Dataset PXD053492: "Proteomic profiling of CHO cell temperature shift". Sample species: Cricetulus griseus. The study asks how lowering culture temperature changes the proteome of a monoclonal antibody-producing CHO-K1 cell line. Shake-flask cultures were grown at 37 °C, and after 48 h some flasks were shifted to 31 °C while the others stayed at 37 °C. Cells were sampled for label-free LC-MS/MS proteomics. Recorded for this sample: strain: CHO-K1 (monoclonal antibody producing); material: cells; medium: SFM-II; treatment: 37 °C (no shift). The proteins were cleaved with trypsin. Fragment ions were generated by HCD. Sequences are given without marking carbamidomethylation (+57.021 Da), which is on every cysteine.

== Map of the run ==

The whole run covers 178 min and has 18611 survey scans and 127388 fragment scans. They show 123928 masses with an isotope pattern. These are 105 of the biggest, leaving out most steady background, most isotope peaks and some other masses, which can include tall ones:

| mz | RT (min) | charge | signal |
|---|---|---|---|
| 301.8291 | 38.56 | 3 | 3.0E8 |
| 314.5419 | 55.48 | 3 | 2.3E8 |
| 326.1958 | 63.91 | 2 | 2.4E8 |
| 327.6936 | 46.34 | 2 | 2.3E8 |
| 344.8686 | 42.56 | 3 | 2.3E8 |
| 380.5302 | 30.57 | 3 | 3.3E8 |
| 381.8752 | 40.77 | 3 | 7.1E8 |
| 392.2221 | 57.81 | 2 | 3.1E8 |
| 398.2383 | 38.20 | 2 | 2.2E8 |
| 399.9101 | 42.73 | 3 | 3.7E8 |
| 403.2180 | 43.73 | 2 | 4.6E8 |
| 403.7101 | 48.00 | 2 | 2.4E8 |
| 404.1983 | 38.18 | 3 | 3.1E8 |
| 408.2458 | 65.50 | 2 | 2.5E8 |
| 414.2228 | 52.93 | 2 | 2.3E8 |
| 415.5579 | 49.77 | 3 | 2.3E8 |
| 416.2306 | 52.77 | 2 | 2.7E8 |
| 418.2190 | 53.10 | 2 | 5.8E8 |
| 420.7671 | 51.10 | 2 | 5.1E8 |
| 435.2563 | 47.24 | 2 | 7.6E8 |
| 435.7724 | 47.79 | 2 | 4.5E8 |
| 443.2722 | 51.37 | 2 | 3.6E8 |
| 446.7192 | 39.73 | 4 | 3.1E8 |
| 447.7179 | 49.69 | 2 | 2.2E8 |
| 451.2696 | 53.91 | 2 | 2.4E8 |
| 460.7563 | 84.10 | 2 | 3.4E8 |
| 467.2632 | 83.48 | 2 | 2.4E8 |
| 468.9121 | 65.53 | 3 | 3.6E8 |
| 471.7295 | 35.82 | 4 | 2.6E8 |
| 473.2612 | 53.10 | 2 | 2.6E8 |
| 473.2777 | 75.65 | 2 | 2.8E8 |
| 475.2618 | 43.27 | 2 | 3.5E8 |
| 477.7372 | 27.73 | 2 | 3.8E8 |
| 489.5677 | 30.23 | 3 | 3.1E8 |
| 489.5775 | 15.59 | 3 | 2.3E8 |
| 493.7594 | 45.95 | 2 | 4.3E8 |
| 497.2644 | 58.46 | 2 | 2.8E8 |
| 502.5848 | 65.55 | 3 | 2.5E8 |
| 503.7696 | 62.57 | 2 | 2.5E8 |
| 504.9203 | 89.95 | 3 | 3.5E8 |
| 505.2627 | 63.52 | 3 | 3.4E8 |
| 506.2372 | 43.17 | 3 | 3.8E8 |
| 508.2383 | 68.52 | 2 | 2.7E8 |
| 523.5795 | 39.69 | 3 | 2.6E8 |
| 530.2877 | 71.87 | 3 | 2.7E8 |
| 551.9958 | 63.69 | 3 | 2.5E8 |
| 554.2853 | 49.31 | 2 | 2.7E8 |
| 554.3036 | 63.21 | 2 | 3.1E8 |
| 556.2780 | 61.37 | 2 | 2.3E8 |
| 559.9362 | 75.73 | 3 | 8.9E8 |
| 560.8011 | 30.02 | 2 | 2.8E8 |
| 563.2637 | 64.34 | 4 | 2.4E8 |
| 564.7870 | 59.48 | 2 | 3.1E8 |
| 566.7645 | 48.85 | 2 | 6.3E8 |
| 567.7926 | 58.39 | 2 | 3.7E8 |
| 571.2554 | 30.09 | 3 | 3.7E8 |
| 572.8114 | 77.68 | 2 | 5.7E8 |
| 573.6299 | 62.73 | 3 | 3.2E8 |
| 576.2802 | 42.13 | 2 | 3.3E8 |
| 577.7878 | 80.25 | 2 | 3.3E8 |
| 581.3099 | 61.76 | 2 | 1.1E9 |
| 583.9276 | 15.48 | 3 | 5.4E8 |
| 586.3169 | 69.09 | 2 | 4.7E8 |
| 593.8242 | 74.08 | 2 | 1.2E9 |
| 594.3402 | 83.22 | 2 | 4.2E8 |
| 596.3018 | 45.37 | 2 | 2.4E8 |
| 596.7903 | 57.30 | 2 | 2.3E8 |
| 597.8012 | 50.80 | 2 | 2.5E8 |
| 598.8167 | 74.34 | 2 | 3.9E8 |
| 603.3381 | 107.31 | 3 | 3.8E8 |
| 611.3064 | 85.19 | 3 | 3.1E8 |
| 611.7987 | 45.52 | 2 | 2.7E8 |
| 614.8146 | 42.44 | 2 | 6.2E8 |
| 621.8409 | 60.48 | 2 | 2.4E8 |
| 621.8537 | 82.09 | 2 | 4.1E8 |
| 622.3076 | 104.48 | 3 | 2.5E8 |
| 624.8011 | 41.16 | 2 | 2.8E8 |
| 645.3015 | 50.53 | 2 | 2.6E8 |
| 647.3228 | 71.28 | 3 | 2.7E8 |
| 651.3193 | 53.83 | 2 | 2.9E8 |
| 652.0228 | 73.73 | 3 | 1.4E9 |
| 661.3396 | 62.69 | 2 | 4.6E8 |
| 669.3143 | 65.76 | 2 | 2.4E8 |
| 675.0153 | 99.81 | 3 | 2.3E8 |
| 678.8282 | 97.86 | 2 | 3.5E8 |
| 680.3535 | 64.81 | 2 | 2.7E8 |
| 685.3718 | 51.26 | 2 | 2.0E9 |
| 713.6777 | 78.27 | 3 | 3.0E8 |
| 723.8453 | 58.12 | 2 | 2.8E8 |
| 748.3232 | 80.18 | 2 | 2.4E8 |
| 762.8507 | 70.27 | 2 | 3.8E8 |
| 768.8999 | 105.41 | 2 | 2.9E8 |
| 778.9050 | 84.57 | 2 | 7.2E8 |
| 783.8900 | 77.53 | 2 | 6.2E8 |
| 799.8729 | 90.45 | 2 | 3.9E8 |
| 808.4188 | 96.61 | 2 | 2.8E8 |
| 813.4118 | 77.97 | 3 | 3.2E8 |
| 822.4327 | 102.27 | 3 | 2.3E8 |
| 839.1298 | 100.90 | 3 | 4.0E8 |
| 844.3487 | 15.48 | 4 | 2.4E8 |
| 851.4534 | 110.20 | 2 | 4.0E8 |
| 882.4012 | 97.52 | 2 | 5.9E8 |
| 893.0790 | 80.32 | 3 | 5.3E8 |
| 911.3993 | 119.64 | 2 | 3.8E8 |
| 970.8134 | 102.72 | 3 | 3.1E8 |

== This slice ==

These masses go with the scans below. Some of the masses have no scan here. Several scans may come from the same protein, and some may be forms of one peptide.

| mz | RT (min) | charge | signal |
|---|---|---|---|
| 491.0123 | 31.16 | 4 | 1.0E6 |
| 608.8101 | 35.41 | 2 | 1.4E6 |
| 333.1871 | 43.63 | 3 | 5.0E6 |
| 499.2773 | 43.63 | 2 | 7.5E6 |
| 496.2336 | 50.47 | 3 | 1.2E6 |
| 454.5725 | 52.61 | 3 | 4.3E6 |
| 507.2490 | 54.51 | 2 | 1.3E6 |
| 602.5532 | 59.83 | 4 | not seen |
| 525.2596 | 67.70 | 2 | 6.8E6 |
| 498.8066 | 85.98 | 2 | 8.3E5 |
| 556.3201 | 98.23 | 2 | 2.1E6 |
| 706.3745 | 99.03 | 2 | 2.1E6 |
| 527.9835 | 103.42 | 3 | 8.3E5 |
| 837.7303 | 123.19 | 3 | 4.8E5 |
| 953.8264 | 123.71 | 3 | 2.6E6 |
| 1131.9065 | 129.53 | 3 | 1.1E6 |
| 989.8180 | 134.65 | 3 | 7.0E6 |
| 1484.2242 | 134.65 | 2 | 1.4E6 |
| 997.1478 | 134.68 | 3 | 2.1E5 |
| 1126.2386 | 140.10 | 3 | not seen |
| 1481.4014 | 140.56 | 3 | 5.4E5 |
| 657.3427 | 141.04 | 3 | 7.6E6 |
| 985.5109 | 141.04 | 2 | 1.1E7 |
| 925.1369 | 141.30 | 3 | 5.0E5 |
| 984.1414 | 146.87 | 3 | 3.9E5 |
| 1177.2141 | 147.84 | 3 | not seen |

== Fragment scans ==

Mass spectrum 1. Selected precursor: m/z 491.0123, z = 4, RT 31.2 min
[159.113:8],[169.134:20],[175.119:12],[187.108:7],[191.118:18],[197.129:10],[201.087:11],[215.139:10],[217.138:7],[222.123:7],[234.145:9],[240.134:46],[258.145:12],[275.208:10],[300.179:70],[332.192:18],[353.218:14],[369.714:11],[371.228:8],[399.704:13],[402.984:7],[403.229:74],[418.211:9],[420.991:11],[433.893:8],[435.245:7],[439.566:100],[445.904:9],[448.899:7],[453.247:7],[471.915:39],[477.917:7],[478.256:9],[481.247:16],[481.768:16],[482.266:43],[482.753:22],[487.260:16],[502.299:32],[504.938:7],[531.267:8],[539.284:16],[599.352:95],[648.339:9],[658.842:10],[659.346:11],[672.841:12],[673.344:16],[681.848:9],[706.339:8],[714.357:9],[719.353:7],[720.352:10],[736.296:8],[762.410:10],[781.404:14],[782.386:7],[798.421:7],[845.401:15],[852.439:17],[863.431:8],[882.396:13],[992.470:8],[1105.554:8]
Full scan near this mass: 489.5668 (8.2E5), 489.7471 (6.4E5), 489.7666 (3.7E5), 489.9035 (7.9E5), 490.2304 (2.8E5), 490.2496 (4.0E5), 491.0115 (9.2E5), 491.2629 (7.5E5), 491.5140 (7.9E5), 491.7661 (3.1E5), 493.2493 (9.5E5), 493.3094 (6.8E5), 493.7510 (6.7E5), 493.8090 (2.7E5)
Best candidate: SGLLVEDTLYEGLPAEVR
Estimated probability: 0.35
Peaks accounted for: 175.119 y1, 240.134 b3-H2O, 258.145 b3, 353.218 b4-H2O, 371.228 b4, 403.229 y3, 672.841 y12-H2O 2+, 673.344 y12-H2O 2+ isotope, 681.848 y12 2+, 852.439 y15 2+

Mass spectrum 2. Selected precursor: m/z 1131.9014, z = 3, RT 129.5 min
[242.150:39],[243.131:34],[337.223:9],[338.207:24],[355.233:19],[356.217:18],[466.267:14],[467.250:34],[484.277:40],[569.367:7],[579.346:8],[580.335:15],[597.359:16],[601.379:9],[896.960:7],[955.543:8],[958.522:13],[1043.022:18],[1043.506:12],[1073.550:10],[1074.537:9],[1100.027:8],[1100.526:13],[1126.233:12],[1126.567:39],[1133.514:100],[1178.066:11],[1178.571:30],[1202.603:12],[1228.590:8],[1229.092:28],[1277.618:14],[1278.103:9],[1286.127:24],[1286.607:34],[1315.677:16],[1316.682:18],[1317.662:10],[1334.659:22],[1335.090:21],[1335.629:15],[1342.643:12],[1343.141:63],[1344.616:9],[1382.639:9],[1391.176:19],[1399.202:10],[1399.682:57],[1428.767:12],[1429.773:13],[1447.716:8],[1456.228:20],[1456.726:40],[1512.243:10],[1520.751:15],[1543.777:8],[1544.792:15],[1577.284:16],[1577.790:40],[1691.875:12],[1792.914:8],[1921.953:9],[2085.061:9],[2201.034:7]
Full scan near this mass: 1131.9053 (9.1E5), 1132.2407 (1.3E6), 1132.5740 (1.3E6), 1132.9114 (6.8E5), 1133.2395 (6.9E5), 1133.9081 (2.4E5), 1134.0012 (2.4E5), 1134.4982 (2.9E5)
Best candidate: QILEILNNTGVDYETFDILEDEEVRQGLK
Estimated probability: 0.99
Peaks accounted for: 242.150 b2, 337.223 b3-H2O, 338.207 b3-NH3, 355.233 b3, 356.217 internal ILE, 466.267 b4-H2O, 467.250 b4-NH3, 484.277 b4, 569.367 a5, 579.346 b5-H2O, 580.335 b5-NH3, 597.359 b5, 601.379 y5, 958.522 y8, 1073.550 y9, 1100.027 y18 2+, 1100.526 y18 2+ isotope, 1126.233 parent-NH3 3+, 1126.567 parent-NH3 3+ isotope, 1178.066 y20 2+, 1178.571 y20 2+ isotope, 1202.603 y10, 1228.590 y21 2+, 1315.677 y11, 1316.682 y11 isotope, 1342.643 y23 2+, 1399.202 y24 2+, 1428.767 y12, 1429.773 y12 isotope, 1456.726 b13-NH3, 1543.777 y13, 1544.792 y13 isotope

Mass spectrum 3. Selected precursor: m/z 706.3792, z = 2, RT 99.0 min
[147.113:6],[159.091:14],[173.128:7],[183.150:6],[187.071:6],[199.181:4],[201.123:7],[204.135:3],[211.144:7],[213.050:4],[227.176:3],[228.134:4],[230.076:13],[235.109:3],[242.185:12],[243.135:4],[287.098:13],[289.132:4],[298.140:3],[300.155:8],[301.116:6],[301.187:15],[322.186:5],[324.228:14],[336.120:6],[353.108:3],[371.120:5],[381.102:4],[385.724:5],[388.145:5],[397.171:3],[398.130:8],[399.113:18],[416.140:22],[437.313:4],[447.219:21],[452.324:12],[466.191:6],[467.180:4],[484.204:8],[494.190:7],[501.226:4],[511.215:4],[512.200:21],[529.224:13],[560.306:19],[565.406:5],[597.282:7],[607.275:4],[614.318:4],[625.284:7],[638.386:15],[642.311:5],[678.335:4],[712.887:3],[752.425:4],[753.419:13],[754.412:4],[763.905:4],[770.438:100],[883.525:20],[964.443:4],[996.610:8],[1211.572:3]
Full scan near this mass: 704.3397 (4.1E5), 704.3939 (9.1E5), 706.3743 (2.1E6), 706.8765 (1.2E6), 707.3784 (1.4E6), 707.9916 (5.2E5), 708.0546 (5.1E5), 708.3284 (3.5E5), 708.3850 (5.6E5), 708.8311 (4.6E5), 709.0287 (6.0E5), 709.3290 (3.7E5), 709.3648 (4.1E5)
Best candidate: DNGELLPILKGEN
Estimated probability: 0.90
Peaks accounted for: 183.150 internal LP-CO, 187.071 internal GE, 199.181 internal LL-CO, 211.144 internal LP, 213.050 b2-NH3, 227.176 internal LL, 230.076 b2, 242.185 internal LK, 243.135 internal EL, 287.098 b3, 300.155 internal GEL, 301.116 y3-H2O, 324.228 internal LLP, 385.724 y7 2+, 388.145 a4, 398.130 b4-H2O, 399.113 b4-NH3, 416.140 b4, 437.313 internal LLPI, 447.219 y4, 452.324 internal PILK, 511.215 b5-H2O, 512.200 b5-NH3, 529.224 b5, 560.306 y5, 614.318 a6, 625.284 b6-NH3, 638.386 internal PILKGE, 642.311 b6, 752.425 y7-H2O, 753.419 y7-NH3, 770.438 y7, 883.525 y8, 996.610 y9

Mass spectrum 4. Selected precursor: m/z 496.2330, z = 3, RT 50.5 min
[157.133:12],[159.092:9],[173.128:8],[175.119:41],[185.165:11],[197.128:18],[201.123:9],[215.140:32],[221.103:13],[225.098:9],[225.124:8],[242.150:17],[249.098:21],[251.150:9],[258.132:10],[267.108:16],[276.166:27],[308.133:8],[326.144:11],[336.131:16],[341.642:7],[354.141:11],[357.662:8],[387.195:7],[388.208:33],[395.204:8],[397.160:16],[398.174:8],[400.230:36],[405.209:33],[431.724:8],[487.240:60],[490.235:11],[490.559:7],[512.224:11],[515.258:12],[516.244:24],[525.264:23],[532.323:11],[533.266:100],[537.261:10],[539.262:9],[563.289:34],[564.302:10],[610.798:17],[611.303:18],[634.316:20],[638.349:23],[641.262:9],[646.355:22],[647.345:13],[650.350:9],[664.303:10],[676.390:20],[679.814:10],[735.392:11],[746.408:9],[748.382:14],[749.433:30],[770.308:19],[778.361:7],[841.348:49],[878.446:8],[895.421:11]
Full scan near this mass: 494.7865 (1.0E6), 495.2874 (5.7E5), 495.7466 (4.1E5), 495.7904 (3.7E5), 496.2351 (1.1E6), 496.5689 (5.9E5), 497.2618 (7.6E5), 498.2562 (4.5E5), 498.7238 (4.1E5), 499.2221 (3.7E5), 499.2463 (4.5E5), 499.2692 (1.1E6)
Best candidate: TSHWEEAIQETR
Estimated probability: 0.99
Peaks accounted for: 159.092 W immonium, 175.119 y1, 258.132 y4-H2O 2+, 276.166 y2, 308.133 b3-H2O, 326.144 b3, 387.195 y3-H2O, 405.209 y3, 490.235 parent-H2O 3+, 490.559 parent-NH3 3+, 512.224 b4, 515.258 y4-H2O, 516.244 y4-NH3, 533.266 y4, 641.262 b5, 646.355 y5, 770.308 b6, 841.348 b7

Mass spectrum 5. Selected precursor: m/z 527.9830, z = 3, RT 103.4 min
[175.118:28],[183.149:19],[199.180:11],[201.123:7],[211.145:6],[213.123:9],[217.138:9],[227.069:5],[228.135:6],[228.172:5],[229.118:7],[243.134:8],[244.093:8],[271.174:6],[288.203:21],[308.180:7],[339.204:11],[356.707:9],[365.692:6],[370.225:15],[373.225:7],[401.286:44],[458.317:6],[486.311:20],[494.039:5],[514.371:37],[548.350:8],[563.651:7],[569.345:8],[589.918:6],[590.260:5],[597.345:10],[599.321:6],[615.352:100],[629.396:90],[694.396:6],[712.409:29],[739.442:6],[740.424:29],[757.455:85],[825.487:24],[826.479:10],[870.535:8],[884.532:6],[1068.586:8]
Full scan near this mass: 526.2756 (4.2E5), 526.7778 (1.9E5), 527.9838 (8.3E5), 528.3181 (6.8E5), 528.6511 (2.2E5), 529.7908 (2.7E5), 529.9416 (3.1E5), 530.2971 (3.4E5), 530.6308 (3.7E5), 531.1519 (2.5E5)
Best candidate: KLMIEPLQDILIR
Estimated probability: 0.99
Peaks accounted for: 175.118 y1, 183.149 internal PL-CO, 201.123 internal DI-CO, 211.145 internal PL, 229.118 internal DI, 243.134 internal IE, 244.093 internal QD, 271.174 y2-NH3, 288.203 y2, 308.180 b5 2+, 339.204 internal PLQ, 356.707 b6 2+, 370.225 y6-H2O 2+, 373.225 b3, 401.286 y3, 458.317 a4, 486.311 b4, 514.371 y4, 597.345 b5-H2O, 615.352 b5, 629.396 y5, 694.396 b6-H2O, 712.409 b6, 739.442 y6-H2O, 740.424 y6-NH3, 757.455 y6, 825.487 b7, 870.535 y7, 1068.586 b9

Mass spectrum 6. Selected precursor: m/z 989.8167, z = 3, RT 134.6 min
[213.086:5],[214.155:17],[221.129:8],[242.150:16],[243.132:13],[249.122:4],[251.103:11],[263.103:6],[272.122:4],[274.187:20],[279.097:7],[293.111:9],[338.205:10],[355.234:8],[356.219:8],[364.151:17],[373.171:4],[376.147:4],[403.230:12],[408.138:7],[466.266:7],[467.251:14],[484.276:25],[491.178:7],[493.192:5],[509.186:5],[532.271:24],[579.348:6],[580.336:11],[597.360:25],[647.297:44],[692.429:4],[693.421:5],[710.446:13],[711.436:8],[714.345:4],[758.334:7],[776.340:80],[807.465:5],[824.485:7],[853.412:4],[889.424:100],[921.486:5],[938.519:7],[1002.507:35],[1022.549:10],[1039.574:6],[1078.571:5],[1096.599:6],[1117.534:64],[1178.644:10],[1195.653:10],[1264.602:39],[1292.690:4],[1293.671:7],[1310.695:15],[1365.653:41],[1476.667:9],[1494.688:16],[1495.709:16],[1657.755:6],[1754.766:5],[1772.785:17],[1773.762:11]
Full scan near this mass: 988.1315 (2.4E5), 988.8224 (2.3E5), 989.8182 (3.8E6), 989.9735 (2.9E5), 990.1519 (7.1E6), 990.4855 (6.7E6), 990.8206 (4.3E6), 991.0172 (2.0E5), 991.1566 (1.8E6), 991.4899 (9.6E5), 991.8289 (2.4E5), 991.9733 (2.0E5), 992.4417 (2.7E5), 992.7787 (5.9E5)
Compared with scan 2, the neutral mass is about 426.25 Da lighter. Recurring here: scan 2's b2, b3, b4 and b5. Moved by the same mass: scan 2's y8 to 532.271 (y4 here), y9 to 647.297 (y5 here), y10 to 776.340 (y6 here), y11 to 889.424 (y7 here), y12 to 1002.507 (y8 here).
Best candidate: QILEILNNTGVDYETFDILEDEEVR
Estimated probability: 0.99
Peaks accounted for: 214.155 a2, 221.129 internal TF-CO, 242.150 b2, 243.132 internal LE, 249.122 internal TF, 251.103 internal DY-CO, 263.103 internal FD, 272.122 internal GVD, 274.187 y2, 279.097 internal DY, 293.111 internal YE, 338.205 b3-NH3, 355.234 b3, 356.219 internal ILE, 364.151 internal TFD, 373.171 internal TGVD, 403.230 y3, 408.138 internal DYE, 466.266 b4-H2O, 467.251 b4-NH3, 484.276 b4, 493.192 internal ETFD, 509.186 internal DYET, 532.271 y4, 579.348 b5-H2O, 580.336 b5-NH3, 597.360 b5, 647.297 y5, 692.429 b6-H2O, 693.421 b6-NH3, 710.446 b6, 758.334 y6-H2O, 776.340 y6, 807.465 b7-NH3, 824.485 b7, 889.424 y7, 938.519 b8, 1002.507 y8, 1022.549 b9-NH3, 1039.574 b9, 1096.599 b10, 1117.534 y9, 1178.644 b11-NH3, 1264.602 y10, 1292.690 b12-H2O, 1293.671 b12-NH3, 1310.695 b12, 1365.653 y11, 1494.688 y12, 1657.755 y13, 1754.766 y14-H2O, 1772.785 y14

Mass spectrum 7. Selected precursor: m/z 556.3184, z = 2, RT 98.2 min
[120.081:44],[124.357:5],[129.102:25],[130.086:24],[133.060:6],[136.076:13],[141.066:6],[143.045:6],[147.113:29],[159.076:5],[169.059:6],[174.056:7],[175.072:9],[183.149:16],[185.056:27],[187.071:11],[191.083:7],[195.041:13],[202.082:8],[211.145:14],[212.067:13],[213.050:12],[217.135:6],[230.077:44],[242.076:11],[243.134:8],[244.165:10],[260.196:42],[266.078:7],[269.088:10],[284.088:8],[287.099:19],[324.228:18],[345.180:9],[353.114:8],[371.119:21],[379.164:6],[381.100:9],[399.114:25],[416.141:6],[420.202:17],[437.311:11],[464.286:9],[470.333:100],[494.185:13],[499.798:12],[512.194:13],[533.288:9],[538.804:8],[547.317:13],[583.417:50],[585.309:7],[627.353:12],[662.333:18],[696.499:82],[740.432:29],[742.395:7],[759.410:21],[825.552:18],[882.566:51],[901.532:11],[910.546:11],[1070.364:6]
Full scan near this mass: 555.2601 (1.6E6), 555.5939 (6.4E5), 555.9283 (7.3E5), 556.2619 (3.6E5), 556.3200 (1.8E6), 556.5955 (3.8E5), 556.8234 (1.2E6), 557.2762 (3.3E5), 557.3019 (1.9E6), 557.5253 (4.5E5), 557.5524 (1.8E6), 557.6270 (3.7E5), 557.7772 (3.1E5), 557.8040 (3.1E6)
Compared with scan 3, this peptide measures about 300.12 Da lighter. The peaks in common include scan 3's b2, b3 and b4. Shifted by that mass: scan 3's y8 to 583.417 (y5 here), y9 to 696.499 (y6 here).
Best candidate: DNGELLPILK
Estimated probability: 0.99
Peaks accounted for: 129.102 y1-H2O, 130.086 y1-NH3, 147.113 y1, 159.076 internal GE-CO, 169.059 internal GE-H2O, 183.149 internal LP-CO, 187.071 internal GE, 202.082 a2, 211.145 internal LP, 212.067 b2-H2O, 213.050 b2-NH3, 230.077 b2, 243.134 internal EL, 260.196 y2, 269.088 b3-H2O, 287.099 b3, 324.228 internal LLP, 399.114 b4-NH3, 416.141 b4, 437.311 internal LLPI, 470.333 y4, 512.194 b5-NH3, 547.317 parent-H2O 2+, 583.417 y5, 696.499 y6, 825.552 y7, 882.566 y8

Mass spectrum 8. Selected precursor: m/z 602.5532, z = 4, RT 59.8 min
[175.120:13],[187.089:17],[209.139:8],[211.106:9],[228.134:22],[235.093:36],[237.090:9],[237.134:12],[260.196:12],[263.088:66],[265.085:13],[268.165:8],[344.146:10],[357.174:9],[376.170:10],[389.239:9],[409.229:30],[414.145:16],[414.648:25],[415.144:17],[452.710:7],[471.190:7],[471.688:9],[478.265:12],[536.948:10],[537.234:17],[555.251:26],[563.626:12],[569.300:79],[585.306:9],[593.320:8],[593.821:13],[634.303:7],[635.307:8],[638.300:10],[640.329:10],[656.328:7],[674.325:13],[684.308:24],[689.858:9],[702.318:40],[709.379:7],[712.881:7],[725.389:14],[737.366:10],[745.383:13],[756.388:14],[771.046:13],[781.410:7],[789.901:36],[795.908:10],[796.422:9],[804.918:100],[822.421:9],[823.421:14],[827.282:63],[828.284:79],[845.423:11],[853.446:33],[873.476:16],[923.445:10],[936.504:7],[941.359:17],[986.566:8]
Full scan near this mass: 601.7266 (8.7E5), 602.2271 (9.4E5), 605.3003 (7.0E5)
Best candidate: HVSSGSFPPSATEHIKEDLNVR
Estimated probability: 0.90
Peaks accounted for: 175.120 y1, 209.139 a2, 237.134 b2, 357.174 internal PSAT, 536.948 y14 3+, 555.251 b6, 569.300 y15 3+, 674.325 a7, 684.308 b7-H2O, 702.318 b7, 712.881 y12 2+, 745.383 y6, 756.388 y13 2+, 795.908 y14-H2O 2+, 804.918 y14 2+, 853.446 y15 2+, 873.476 y7, 986.566 y8

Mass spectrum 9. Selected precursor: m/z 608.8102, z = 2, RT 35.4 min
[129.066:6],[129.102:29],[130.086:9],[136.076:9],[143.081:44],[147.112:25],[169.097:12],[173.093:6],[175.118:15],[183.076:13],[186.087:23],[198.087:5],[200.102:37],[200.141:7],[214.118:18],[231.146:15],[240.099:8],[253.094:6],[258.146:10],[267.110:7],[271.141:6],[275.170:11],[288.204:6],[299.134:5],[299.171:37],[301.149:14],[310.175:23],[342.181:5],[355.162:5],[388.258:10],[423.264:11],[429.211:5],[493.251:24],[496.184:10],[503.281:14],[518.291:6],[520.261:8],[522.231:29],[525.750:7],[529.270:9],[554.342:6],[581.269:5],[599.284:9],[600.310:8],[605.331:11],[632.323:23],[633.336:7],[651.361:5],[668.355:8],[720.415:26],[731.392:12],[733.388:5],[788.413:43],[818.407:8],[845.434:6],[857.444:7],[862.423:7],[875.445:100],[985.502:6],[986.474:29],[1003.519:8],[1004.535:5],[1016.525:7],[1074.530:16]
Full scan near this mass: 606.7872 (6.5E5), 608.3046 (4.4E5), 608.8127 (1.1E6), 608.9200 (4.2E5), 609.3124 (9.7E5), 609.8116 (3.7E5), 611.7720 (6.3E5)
Best candidate: AAAQSGVEDLQK
Estimated probability: 0.99
Peaks accounted for: 129.102 y1-H2O, 130.086 y1-NH3, 143.081 b2, 147.112 y1, 200.102 internal AQ, 214.118 b3, 258.146 y2-NH3, 271.141 internal AAQ, 275.170 y2, 388.258 y3, 429.211 b5, 493.251 y9-H2O 2+, 503.281 y4, 632.323 y5, 731.392 y6, 788.413 y7, 875.445 y8, 985.502 y9-H2O, 986.474 y9-NH3, 1074.530 y10

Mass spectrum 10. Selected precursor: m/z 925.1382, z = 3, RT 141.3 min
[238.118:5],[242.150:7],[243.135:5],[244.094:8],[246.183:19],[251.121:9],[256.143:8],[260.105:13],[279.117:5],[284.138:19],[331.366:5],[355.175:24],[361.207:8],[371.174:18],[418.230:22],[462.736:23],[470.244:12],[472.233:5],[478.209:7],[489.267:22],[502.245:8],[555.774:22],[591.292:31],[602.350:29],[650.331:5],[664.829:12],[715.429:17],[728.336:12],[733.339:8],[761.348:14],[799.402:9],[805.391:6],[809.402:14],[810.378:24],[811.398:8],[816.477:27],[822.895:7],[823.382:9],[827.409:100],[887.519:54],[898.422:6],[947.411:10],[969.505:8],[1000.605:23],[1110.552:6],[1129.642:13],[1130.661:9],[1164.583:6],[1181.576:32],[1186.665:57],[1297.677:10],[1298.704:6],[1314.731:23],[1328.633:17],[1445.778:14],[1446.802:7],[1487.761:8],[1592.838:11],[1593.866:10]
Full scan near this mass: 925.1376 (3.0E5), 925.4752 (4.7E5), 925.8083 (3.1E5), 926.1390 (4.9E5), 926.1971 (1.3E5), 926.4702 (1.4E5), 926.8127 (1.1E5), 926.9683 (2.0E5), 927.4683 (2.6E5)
Best candidate: CPLVGSNVPWAFMQGEIATILAGDVK
Estimated probability: 0.98
Peaks accounted for: 242.150 internal LAG, 243.135 internal EI, 244.094 internal AGD, 246.183 y2, 251.121 internal FM-CO, 256.143 internal PW-CO, 260.105 internal MQ, 279.117 internal FM, 284.138 internal PW, 355.175 internal PWA, 361.207 y3, 371.174 b3, 418.230 y4, 470.244 b4, 472.233 y5-NH3, 478.209 internal AFMQ, 489.267 y5, 502.245 internal PWAF, 602.350 y6, 715.429 y7, 728.336 b7, 761.348 internal PWAFMQ, 809.402 b8-H2O, 810.378 b8-NH3, 816.477 y8, 827.409 b8, 887.519 y9, 1000.605 y10, 1110.552 b10, 1129.642 y11, 1181.576 b11, 1186.665 y12, 1314.731 y13, 1328.633 b12, 1445.778 y14, 1592.838 y15

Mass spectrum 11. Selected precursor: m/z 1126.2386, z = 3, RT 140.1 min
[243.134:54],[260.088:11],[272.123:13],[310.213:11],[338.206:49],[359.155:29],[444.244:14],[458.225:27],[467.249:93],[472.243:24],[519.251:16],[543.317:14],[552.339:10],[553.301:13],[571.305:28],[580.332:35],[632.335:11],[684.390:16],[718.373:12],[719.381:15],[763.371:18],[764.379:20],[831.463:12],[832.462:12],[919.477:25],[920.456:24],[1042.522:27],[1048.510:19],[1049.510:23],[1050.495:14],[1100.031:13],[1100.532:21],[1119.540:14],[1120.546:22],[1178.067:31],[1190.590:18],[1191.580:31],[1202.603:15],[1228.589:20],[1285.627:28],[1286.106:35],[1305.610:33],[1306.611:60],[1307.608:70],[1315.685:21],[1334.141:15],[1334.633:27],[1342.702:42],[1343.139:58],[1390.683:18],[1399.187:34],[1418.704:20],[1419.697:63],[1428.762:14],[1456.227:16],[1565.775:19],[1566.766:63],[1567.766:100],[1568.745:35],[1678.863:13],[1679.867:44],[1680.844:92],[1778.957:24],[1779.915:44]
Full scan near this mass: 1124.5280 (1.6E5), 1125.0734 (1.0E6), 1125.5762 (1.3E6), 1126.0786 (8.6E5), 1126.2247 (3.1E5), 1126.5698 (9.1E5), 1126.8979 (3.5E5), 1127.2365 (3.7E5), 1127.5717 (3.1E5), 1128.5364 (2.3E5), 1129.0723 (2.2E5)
Against scan 2, this peptide measures about 16.99 Da lighter. Recurring here: that scan's y10, y11, y12, y18 2+, y20 2+, y21 2+ and y24 2+.
Best candidate: [Gln->pyro-Glu]-QILEILNNTGVDYETFDILEDEEVRQGLK
Estimated probability: 0.90
Peaks accounted for: 272.123 internal GVD, 310.213 a3, 338.206 b3, 467.249 b4, 552.339 a5, 580.332 b5, 1042.522 y17 2+, 1100.031 y18 2+, 1100.532 y18 2+ isotope, 1120.546 parent-NH3 3+, 1178.067 y20 2+, 1202.603 y10, 1228.589 y21 2+, 1285.627 y22 2+, 1315.685 y11, 1334.141 y23-NH3 2+, 1334.633 y23-NH3 2+ isotope, 1390.683 y24-NH3 2+, 1399.187 y24 2+, 1428.762 y12, 1567.766 b14-H2O, 1568.745 b14-NH3
Another precursor seems to contribute: ISDGVVLFIDAAEGVMLNTER, charge 2, m/z 1125.08; its peaks: 472.243 b5, 519.251 y4, 571.305 b6, 632.335 y5, 684.390 b7, 763.371 y6, 831.463 b8, 1048.510 y9, 1119.540 y10, 1190.590 y11, 1305.610 y12

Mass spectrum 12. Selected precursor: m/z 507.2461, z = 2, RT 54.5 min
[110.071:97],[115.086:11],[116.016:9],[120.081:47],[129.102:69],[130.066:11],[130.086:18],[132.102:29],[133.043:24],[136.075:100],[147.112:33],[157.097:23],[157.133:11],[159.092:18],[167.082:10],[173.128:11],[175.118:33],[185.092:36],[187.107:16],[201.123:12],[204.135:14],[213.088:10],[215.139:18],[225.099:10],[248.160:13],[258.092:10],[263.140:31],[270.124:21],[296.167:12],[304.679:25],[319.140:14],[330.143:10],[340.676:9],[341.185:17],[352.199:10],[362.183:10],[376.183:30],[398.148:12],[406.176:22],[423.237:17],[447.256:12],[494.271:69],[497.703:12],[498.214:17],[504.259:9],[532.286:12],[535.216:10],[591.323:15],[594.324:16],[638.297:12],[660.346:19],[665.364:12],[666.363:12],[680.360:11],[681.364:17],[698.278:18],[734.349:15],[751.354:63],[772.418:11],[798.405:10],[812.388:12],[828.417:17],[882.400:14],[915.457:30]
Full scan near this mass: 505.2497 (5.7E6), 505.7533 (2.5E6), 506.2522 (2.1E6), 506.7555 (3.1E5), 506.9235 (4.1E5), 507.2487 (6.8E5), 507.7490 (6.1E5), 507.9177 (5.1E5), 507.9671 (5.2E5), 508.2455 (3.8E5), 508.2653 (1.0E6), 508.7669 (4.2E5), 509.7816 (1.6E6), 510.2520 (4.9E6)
Best candidate: LTHAAPCML
Estimated probability: 0.99
Peaks accounted for: 110.071 H immonium, 132.102 y1, 133.043 C(cam) immonium, 215.139 b2, 263.140 y2, 296.167 b6 2+, 352.199 b3, 376.183 b7 2+, 423.237 b4, 494.271 b5, 591.323 b6, 751.354 b7, 882.400 b8

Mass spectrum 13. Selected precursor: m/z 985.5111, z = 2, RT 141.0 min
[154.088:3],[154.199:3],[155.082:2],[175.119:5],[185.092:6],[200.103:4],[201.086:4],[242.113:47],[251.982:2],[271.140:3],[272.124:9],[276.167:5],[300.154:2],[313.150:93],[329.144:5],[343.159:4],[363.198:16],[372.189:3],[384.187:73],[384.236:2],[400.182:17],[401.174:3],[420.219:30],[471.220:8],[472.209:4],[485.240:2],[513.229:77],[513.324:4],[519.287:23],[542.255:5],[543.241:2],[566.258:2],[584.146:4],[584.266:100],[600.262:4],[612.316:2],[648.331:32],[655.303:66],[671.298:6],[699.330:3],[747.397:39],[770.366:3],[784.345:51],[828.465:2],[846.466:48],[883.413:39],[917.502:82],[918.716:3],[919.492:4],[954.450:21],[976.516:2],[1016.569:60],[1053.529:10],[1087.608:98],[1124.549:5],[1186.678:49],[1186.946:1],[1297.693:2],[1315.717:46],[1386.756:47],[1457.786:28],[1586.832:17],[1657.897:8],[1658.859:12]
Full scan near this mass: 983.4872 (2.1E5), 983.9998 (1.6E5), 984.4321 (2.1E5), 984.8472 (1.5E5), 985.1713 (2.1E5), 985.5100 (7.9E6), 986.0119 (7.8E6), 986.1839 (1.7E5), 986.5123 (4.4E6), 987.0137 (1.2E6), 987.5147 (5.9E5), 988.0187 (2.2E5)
Best candidate: [Acetyl]-AAGAAEAAEVAVAVVEVGSTR
Estimated probability: 0.99
Peaks accounted for: 175.119 y1, 185.092 b2, 200.103 internal AGA, 201.086 internal AE, 242.113 b3, 271.140 internal AGAA, 272.124 internal AAE, 276.167 y2, 300.154 internal AEV, 313.150 b4, 329.144 internal GAAE, 343.159 internal AAEA, 363.198 y3, 384.187 b5, 420.219 y4, 513.229 b6, 519.287 y5, 566.258 b7-H2O, 584.266 b7, 648.331 y6, 655.303 b8, 747.397 y7, 784.345 b9, 846.466 y8, 883.413 b10, 917.502 y9, 954.450 b11, 1016.569 y10, 1087.608 y11, 1124.549 b13, 1186.678 y12, 1315.717 y13, 1386.756 y14, 1457.786 y15, 1586.832 y16

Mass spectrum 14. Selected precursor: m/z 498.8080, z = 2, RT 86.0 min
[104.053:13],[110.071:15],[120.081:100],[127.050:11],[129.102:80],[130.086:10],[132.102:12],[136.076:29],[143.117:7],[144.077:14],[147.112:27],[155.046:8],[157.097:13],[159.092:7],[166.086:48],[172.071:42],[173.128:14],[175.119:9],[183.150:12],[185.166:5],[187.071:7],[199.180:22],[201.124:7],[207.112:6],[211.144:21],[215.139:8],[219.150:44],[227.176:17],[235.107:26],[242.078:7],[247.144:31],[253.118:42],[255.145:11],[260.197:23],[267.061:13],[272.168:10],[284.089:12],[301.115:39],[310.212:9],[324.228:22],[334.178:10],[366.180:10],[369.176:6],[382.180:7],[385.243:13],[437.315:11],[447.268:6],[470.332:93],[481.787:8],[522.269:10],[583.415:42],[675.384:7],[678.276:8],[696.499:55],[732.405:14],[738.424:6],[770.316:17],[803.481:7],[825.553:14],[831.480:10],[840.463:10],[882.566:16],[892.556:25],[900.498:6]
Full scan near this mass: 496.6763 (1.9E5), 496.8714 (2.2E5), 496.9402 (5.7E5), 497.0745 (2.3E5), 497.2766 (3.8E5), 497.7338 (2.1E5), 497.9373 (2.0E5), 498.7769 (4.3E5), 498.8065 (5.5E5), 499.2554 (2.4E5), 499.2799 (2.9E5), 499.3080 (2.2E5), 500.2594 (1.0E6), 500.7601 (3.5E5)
Compared with scan 7, this peptide measures about 115.02 Da lighter. The peaks in common include scan 7's y1, y2, y4, y5, y6 and y8. Moved by the same mass: scan 7's b4 to 301.115 (b3 here).
Best candidate: NGELLPILK
Estimated probability: 0.99
Peaks accounted for: 129.102 y1-H2O, 130.086 y1-NH3, 144.077 a2, 147.112 y1, 155.046 b2-NH3, 172.071 b2, 260.197 y2, 284.089 b3-NH3, 301.115 b3, 324.228 internal LLP, 470.332 y4, 583.415 y5, 696.499 y6, 882.566 y8

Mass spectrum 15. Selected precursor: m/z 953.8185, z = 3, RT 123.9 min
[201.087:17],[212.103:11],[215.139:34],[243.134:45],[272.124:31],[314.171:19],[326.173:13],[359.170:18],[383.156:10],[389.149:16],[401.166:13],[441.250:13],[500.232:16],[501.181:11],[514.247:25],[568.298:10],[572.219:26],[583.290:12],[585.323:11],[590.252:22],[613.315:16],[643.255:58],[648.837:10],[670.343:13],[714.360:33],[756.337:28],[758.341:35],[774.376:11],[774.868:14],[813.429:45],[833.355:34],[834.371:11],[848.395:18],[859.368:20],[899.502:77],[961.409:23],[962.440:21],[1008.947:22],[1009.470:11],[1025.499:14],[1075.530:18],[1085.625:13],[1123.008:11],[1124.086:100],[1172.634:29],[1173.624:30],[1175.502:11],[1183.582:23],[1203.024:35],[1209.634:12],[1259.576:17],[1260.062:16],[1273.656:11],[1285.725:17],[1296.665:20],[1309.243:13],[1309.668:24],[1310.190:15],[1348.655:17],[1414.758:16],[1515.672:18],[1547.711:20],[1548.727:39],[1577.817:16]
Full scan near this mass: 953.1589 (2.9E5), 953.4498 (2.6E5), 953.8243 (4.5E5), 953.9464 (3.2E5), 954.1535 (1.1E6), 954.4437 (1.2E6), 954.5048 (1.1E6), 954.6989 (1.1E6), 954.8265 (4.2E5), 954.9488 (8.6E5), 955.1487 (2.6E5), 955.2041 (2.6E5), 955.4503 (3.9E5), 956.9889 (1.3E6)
Best candidate: LEAEAVPEVSEKYEISSVPTFLFFK
Estimated probability: 0.90
Peaks accounted for: 215.139 a2, 243.134 b2, 272.124 internal AEA, 314.171 b3, 326.173 internal VPE, 401.166 internal EAEA, 441.250 y3, 514.247 b5, 585.323 a6, 613.315 b6, 670.343 internal PEVSEK, 714.360 b13-H2O 2+, 899.502 y7, 1025.499 b10, 1124.086 y19 2+, 1172.634 y10, 1173.624 y20 2+, 1273.656 y22 2+, 1285.725 y11, 1348.655 b24-NH3 2+, 1414.758 y12, 1577.817 y13
Another precursor seems to contribute: IMRPTDVPDTGLLCDLLWSDPDKDVQGWGENDR, charge 4, m/z 954.20; its peaks: 590.252 y5, 813.429 b7, 833.355 y7, 961.409 y8, 1175.502 y10, 1183.582 b11, 1296.665 b12, 1515.672 y13

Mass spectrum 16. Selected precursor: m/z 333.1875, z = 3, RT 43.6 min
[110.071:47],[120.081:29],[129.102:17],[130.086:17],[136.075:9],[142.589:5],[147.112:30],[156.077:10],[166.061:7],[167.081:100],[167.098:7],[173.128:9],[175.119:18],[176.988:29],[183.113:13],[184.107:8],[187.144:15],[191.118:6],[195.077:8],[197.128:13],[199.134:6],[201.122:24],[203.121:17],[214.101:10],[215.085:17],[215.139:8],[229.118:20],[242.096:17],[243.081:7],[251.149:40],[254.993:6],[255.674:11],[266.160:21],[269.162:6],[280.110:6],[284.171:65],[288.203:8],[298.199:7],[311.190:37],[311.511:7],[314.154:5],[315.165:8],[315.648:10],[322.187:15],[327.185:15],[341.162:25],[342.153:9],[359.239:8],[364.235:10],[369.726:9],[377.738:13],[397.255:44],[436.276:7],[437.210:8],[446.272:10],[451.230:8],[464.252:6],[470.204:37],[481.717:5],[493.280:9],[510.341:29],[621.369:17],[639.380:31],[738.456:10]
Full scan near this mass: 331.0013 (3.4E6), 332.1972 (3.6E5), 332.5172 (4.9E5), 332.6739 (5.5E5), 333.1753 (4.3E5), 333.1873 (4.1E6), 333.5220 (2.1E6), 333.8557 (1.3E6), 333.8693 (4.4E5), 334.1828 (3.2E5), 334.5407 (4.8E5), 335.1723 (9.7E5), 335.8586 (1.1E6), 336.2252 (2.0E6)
Best candidate: QMVEILHK
Estimated probability: 0.99
Peaks accounted for: 110.071 H immonium, 129.102 y1-H2O, 130.086 y1-NH3, 142.589 y2 2+, 147.112 y1, 199.134 y3 2+, 201.122 internal VE-CO, 229.118 internal VE, 242.096 b2-H2O, 243.081 b2-NH3, 251.149 internal LH, 255.674 y4 2+, 266.160 y2-H2O, 284.171 y2, 311.190 y5-H2O 2+, 327.185 parent-H2O 3+, 341.162 b3-H2O, 342.153 b3-NH3, 364.235 internal ILH, 369.726 y6 2+, 397.255 y3, 470.204 b4-H2O, 493.280 internal EILH, 510.341 y4, 621.369 y5-H2O, 639.380 y5, 738.456 y6

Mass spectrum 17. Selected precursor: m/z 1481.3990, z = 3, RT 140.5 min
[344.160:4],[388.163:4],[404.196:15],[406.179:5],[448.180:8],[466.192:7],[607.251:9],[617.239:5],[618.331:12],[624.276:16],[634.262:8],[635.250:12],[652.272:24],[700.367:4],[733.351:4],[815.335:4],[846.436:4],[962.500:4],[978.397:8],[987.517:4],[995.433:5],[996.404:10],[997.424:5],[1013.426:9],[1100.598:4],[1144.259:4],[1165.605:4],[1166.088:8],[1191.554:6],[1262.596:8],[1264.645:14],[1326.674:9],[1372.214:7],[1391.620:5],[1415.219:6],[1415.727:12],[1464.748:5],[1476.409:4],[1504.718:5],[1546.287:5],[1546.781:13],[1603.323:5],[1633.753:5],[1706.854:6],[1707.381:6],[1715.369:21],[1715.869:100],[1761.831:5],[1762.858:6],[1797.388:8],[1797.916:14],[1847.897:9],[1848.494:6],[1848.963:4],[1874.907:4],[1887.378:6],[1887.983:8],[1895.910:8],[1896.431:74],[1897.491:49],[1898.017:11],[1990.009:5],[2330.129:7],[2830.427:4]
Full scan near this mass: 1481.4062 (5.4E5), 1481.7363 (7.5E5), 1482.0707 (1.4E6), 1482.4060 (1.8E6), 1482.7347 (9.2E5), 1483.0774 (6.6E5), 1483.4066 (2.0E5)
Best candidate: TYSNWPTYPQLYVSGELIGGLDIIKELEASEELDTICPK
Estimated probability: 0.90
Peaks accounted for: 388.163 internal SNW, 404.196 y3, 448.180 b4-H2O, 466.192 b4, 618.331 y5, 624.276 a5, 634.262 b5-H2O, 635.250 b5-NH3, 652.272 b5, 700.367 internal PTYPQL, 733.351 y6, 846.436 y7, 995.433 b8-H2O, 996.404 b8-NH3, 1013.426 b8, 1165.605 y21 2+, 1191.554 y10, 1262.596 y11, 1391.620 y12, 1415.219 y26 2+, 1415.727 y26 2+ isotope, 1464.748 y27 2+, 1504.718 y13, 1546.287 y28 2+, 1546.781 y28 2+ isotope, 1633.753 y14, 1706.854 y31-NH3 2+, 1715.369 y31 2+, 1761.831 y15, 1874.907 y16

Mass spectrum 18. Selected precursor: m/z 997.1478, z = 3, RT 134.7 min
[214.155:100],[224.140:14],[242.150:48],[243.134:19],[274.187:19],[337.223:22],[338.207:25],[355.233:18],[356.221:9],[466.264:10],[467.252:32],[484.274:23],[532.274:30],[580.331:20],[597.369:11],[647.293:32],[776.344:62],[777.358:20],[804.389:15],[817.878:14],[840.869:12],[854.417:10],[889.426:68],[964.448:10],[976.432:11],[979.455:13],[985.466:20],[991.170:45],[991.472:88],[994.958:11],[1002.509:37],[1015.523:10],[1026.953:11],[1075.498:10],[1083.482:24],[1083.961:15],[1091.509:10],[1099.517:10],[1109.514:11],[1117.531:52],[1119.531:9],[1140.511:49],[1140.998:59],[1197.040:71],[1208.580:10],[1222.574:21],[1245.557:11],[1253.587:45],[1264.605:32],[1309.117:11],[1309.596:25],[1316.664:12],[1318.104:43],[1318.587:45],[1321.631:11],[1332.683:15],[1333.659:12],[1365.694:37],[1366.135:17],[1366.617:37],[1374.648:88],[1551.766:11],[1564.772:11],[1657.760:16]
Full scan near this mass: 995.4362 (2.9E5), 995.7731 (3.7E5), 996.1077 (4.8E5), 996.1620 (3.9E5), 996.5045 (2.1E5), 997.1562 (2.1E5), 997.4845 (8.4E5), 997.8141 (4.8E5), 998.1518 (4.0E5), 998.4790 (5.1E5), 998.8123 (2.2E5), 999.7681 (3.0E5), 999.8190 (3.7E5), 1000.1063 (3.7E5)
Against scan 6, this peptide measures about 21.99 Da heavier. The peaks in common include scan 6's y4, y5, y6, y7, y8, y9, y10 and y13. Moved by the same mass: that scan's b12 to 1332.683.
Best candidate: QILEILNNTGVDYETFDILEDEEVR plus a sodium ion in place of a proton (+21.982 Da), site not determined
Estimated probability: 0.90
Peaks accounted for: 214.155 a2, 224.140 b2-H2O, 242.150 b2, 243.134 internal LE, 274.187 y2, 337.223 b3-H2O, 338.207 b3-NH3, 355.233 b3, 356.221 internal ILE, 466.264 b4-H2O, 467.252 b4-NH3, 484.274 b4, 532.274 y4, 580.331 b5-NH3, 597.369 b5, 647.293 y5, 776.344 y6, 889.426 y7, 991.472 parent-NH3 3+, 1002.509 y8, 1083.482 y18 2+, 1099.517 y9-H2O, 1117.531 y9, 1140.511 y19 2+, 1197.040 y20 2+, 1253.587 y21 2+, 1264.605 y10, 1309.596 y22-NH3 2+, 1318.104 y22 2+, 1332.683 b12, 1366.135 y23-NH3 2+, 1374.648 y23 2+, 1657.760 y13

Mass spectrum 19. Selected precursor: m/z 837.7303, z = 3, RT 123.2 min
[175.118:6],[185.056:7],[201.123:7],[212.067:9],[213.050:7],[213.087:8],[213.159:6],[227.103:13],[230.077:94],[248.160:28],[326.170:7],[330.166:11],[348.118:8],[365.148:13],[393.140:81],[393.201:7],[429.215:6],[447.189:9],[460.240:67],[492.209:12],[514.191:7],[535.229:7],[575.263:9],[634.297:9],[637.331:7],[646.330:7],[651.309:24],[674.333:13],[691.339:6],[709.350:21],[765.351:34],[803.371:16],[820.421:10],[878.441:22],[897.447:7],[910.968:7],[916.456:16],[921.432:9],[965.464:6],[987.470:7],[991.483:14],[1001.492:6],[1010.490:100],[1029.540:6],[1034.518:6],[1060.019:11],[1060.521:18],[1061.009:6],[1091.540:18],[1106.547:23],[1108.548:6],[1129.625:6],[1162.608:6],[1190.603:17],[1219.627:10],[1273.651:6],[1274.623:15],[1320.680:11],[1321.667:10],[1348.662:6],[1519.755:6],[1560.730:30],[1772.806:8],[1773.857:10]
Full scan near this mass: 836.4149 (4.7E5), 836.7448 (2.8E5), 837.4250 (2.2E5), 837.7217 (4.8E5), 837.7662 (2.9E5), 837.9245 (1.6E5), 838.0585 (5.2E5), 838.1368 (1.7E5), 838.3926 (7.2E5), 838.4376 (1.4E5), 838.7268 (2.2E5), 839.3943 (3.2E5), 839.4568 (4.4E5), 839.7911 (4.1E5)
Best candidate: no confident match

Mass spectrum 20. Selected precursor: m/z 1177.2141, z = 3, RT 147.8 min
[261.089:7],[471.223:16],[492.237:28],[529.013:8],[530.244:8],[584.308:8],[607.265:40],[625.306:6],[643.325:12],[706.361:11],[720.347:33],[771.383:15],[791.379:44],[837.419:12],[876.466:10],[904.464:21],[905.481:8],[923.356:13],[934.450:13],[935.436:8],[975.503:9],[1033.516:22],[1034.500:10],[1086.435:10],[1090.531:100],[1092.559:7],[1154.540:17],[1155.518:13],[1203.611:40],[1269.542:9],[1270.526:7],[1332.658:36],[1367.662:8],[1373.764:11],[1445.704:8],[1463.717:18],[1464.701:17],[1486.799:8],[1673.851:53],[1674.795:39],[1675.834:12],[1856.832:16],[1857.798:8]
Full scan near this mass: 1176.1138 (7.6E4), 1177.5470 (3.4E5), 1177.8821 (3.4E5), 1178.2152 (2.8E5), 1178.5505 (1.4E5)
Best candidate: LTEADLQYGYGGVDMNEPLMEIGELALDMWR
Estimated probability: 0.99
Peaks accounted for: 261.089 internal ME, 471.223 internal EPLM, 492.237 y3, 530.244 b5, 584.308 internal PLMEI, 607.265 y4, 643.325 b6, 720.347 y5, 771.383 b7, 791.379 y6, 837.419 y14 2+, 904.464 y7, 934.450 b8, 1033.516 y8, 1090.531 y9, 1154.540 b10, 1203.611 y10, 1332.658 y11, 1367.662 b13, 1445.704 y12-H2O, 1463.717 y12, 1673.851 y14, 1856.832 b17

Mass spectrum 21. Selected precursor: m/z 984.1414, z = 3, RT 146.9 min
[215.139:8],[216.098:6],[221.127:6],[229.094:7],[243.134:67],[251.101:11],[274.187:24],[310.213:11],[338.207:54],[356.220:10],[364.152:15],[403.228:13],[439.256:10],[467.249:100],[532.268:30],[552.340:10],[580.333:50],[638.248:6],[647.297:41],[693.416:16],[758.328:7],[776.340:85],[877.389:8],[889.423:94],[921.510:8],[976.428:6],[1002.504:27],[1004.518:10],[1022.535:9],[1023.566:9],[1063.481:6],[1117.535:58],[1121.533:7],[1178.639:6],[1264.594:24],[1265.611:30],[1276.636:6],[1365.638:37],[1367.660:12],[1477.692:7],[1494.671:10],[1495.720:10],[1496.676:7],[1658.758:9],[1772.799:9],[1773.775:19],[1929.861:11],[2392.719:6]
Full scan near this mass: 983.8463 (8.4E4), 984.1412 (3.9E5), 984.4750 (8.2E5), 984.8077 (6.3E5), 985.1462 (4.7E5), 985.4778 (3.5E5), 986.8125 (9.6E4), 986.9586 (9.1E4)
Against scan 6, this peptide measures about 17.03 Da lighter. Shared peaks include that scan's y5, y6, y7, y8, y9, y10, y11 and y14. Shifted by that mass: that scan's b3 to 338.207, b4 to 467.249, b5 to 580.333, b6 to 693.416, b8 to 921.510.
Best candidate: [Gln->pyro-Glu]-QILEILNNTGVDYETFDILEDEEVR
Estimated probability: 0.99
Peaks accounted for: 215.139 internal LE-CO, 216.098 internal NT, 229.094 internal NN, 243.134 internal LE, 274.187 y2, 310.213 a3, 338.207 b3, 356.220 internal ILE, 364.152 internal TFD, 403.228 y3, 439.256 a4, 467.249 b4, 532.268 y4, 552.340 a5, 580.333 b5, 647.297 y5, 693.416 b6, 758.328 y6-H2O, 776.340 y6, 889.423 y7, 921.510 b8, 1002.504 y8, 1022.535 b9, 1063.481 y18-H2O 2+, 1117.535 y9, 1178.639 b11, 1264.594 y10, 1276.636 b12-NH3, 1365.638 y11, 1772.799 y14

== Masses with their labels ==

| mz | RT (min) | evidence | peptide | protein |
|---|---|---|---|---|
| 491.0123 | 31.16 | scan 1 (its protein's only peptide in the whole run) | SGLLVEDTLYEGLPAEVR (only a guess) | Lrrc8e, if the peptide is right (rests on one peptide) |
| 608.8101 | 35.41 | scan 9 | AAAQSGVEDLQK | Golga2 |
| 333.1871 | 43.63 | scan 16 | QMVEILHK | Glrx3 |
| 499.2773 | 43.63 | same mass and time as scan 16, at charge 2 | QMVEILHK | Glrx3 |
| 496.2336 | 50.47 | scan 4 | TSHWEEAIQETR | Nanp |
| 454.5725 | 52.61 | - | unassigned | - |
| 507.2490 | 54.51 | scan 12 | LTHAAPCML | Glrx3 |
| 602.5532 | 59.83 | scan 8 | HVSSGSFPPSATEHIKEDLNVR | Glrx3 |
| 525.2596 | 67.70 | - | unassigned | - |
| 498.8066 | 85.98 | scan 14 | NGELLPILK | Glrx3 |
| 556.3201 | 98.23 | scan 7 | DNGELLPILK | Glrx3 |
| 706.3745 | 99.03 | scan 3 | DNGELLPILKGEN | Glrx3 |
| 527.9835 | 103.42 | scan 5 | KLMIEPLQDILIR | Cul2 |
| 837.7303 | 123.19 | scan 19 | unassigned | - |
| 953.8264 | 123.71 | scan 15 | LEAEAVPEVSEKYEISSVPTFLFFK | Glrx3 |
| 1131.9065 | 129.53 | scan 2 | QILEILNNTGVDYETFDILEDEEVRQGLK | Glrx3 |
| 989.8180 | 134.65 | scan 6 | QILEILNNTGVDYETFDILEDEEVR | Glrx3 |
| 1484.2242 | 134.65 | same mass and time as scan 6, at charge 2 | QILEILNNTGVDYETFDILEDEEVR | Glrx3 |
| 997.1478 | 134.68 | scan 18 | QILEILNNTGVDYETFDILEDEEVR plus a sodium ion in place of a proton (+21.982 Da), site not determined | Glrx3 |
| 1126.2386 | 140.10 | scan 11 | [Gln->pyro-Glu]-QILEILNNTGVDYETFDILEDEEVRQGLK | Glrx3 |
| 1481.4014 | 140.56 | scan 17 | TYSNWPTYPQLYVSGELIGGLDIIKELEASEELDTICPK | Glrx3 |
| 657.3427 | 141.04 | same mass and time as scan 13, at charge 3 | [Acetyl]-AAGAAEAAEVAVAVVEVGSTR | Glrx3 |
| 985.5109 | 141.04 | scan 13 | [Acetyl]-AAGAAEAAEVAVAVVEVGSTR | Glrx3 |
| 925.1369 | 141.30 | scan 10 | CPLVGSNVPWAFMQGEIATILAGDVK | Irf2bpl |
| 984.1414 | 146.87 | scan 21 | [Gln->pyro-Glu]-QILEILNNTGVDYETFDILEDEEVR | Glrx3 |
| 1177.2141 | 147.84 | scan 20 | LTEADLQYGYGGVDMNEPLMEIGELALDMWR | Cul2 |

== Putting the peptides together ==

- Scans 2, 3, 6, 7, 8, 11, 12, 13, 14, 15, 16, 17, 18 and 21: 11 peptides of Glutaredoxin-3 (Glrx3, A0A8C2MFP7). These scans cover residues 2-22, 70-94, 117-138, 142-150, 166-173, 195-233, 268-296 and 325-337 of its 337 residues.
- Scans 5 and 20: 2 peptides of Cullin-2 (Cul2, G3HT32). These scans cover residues 118-161 of its 745 residues.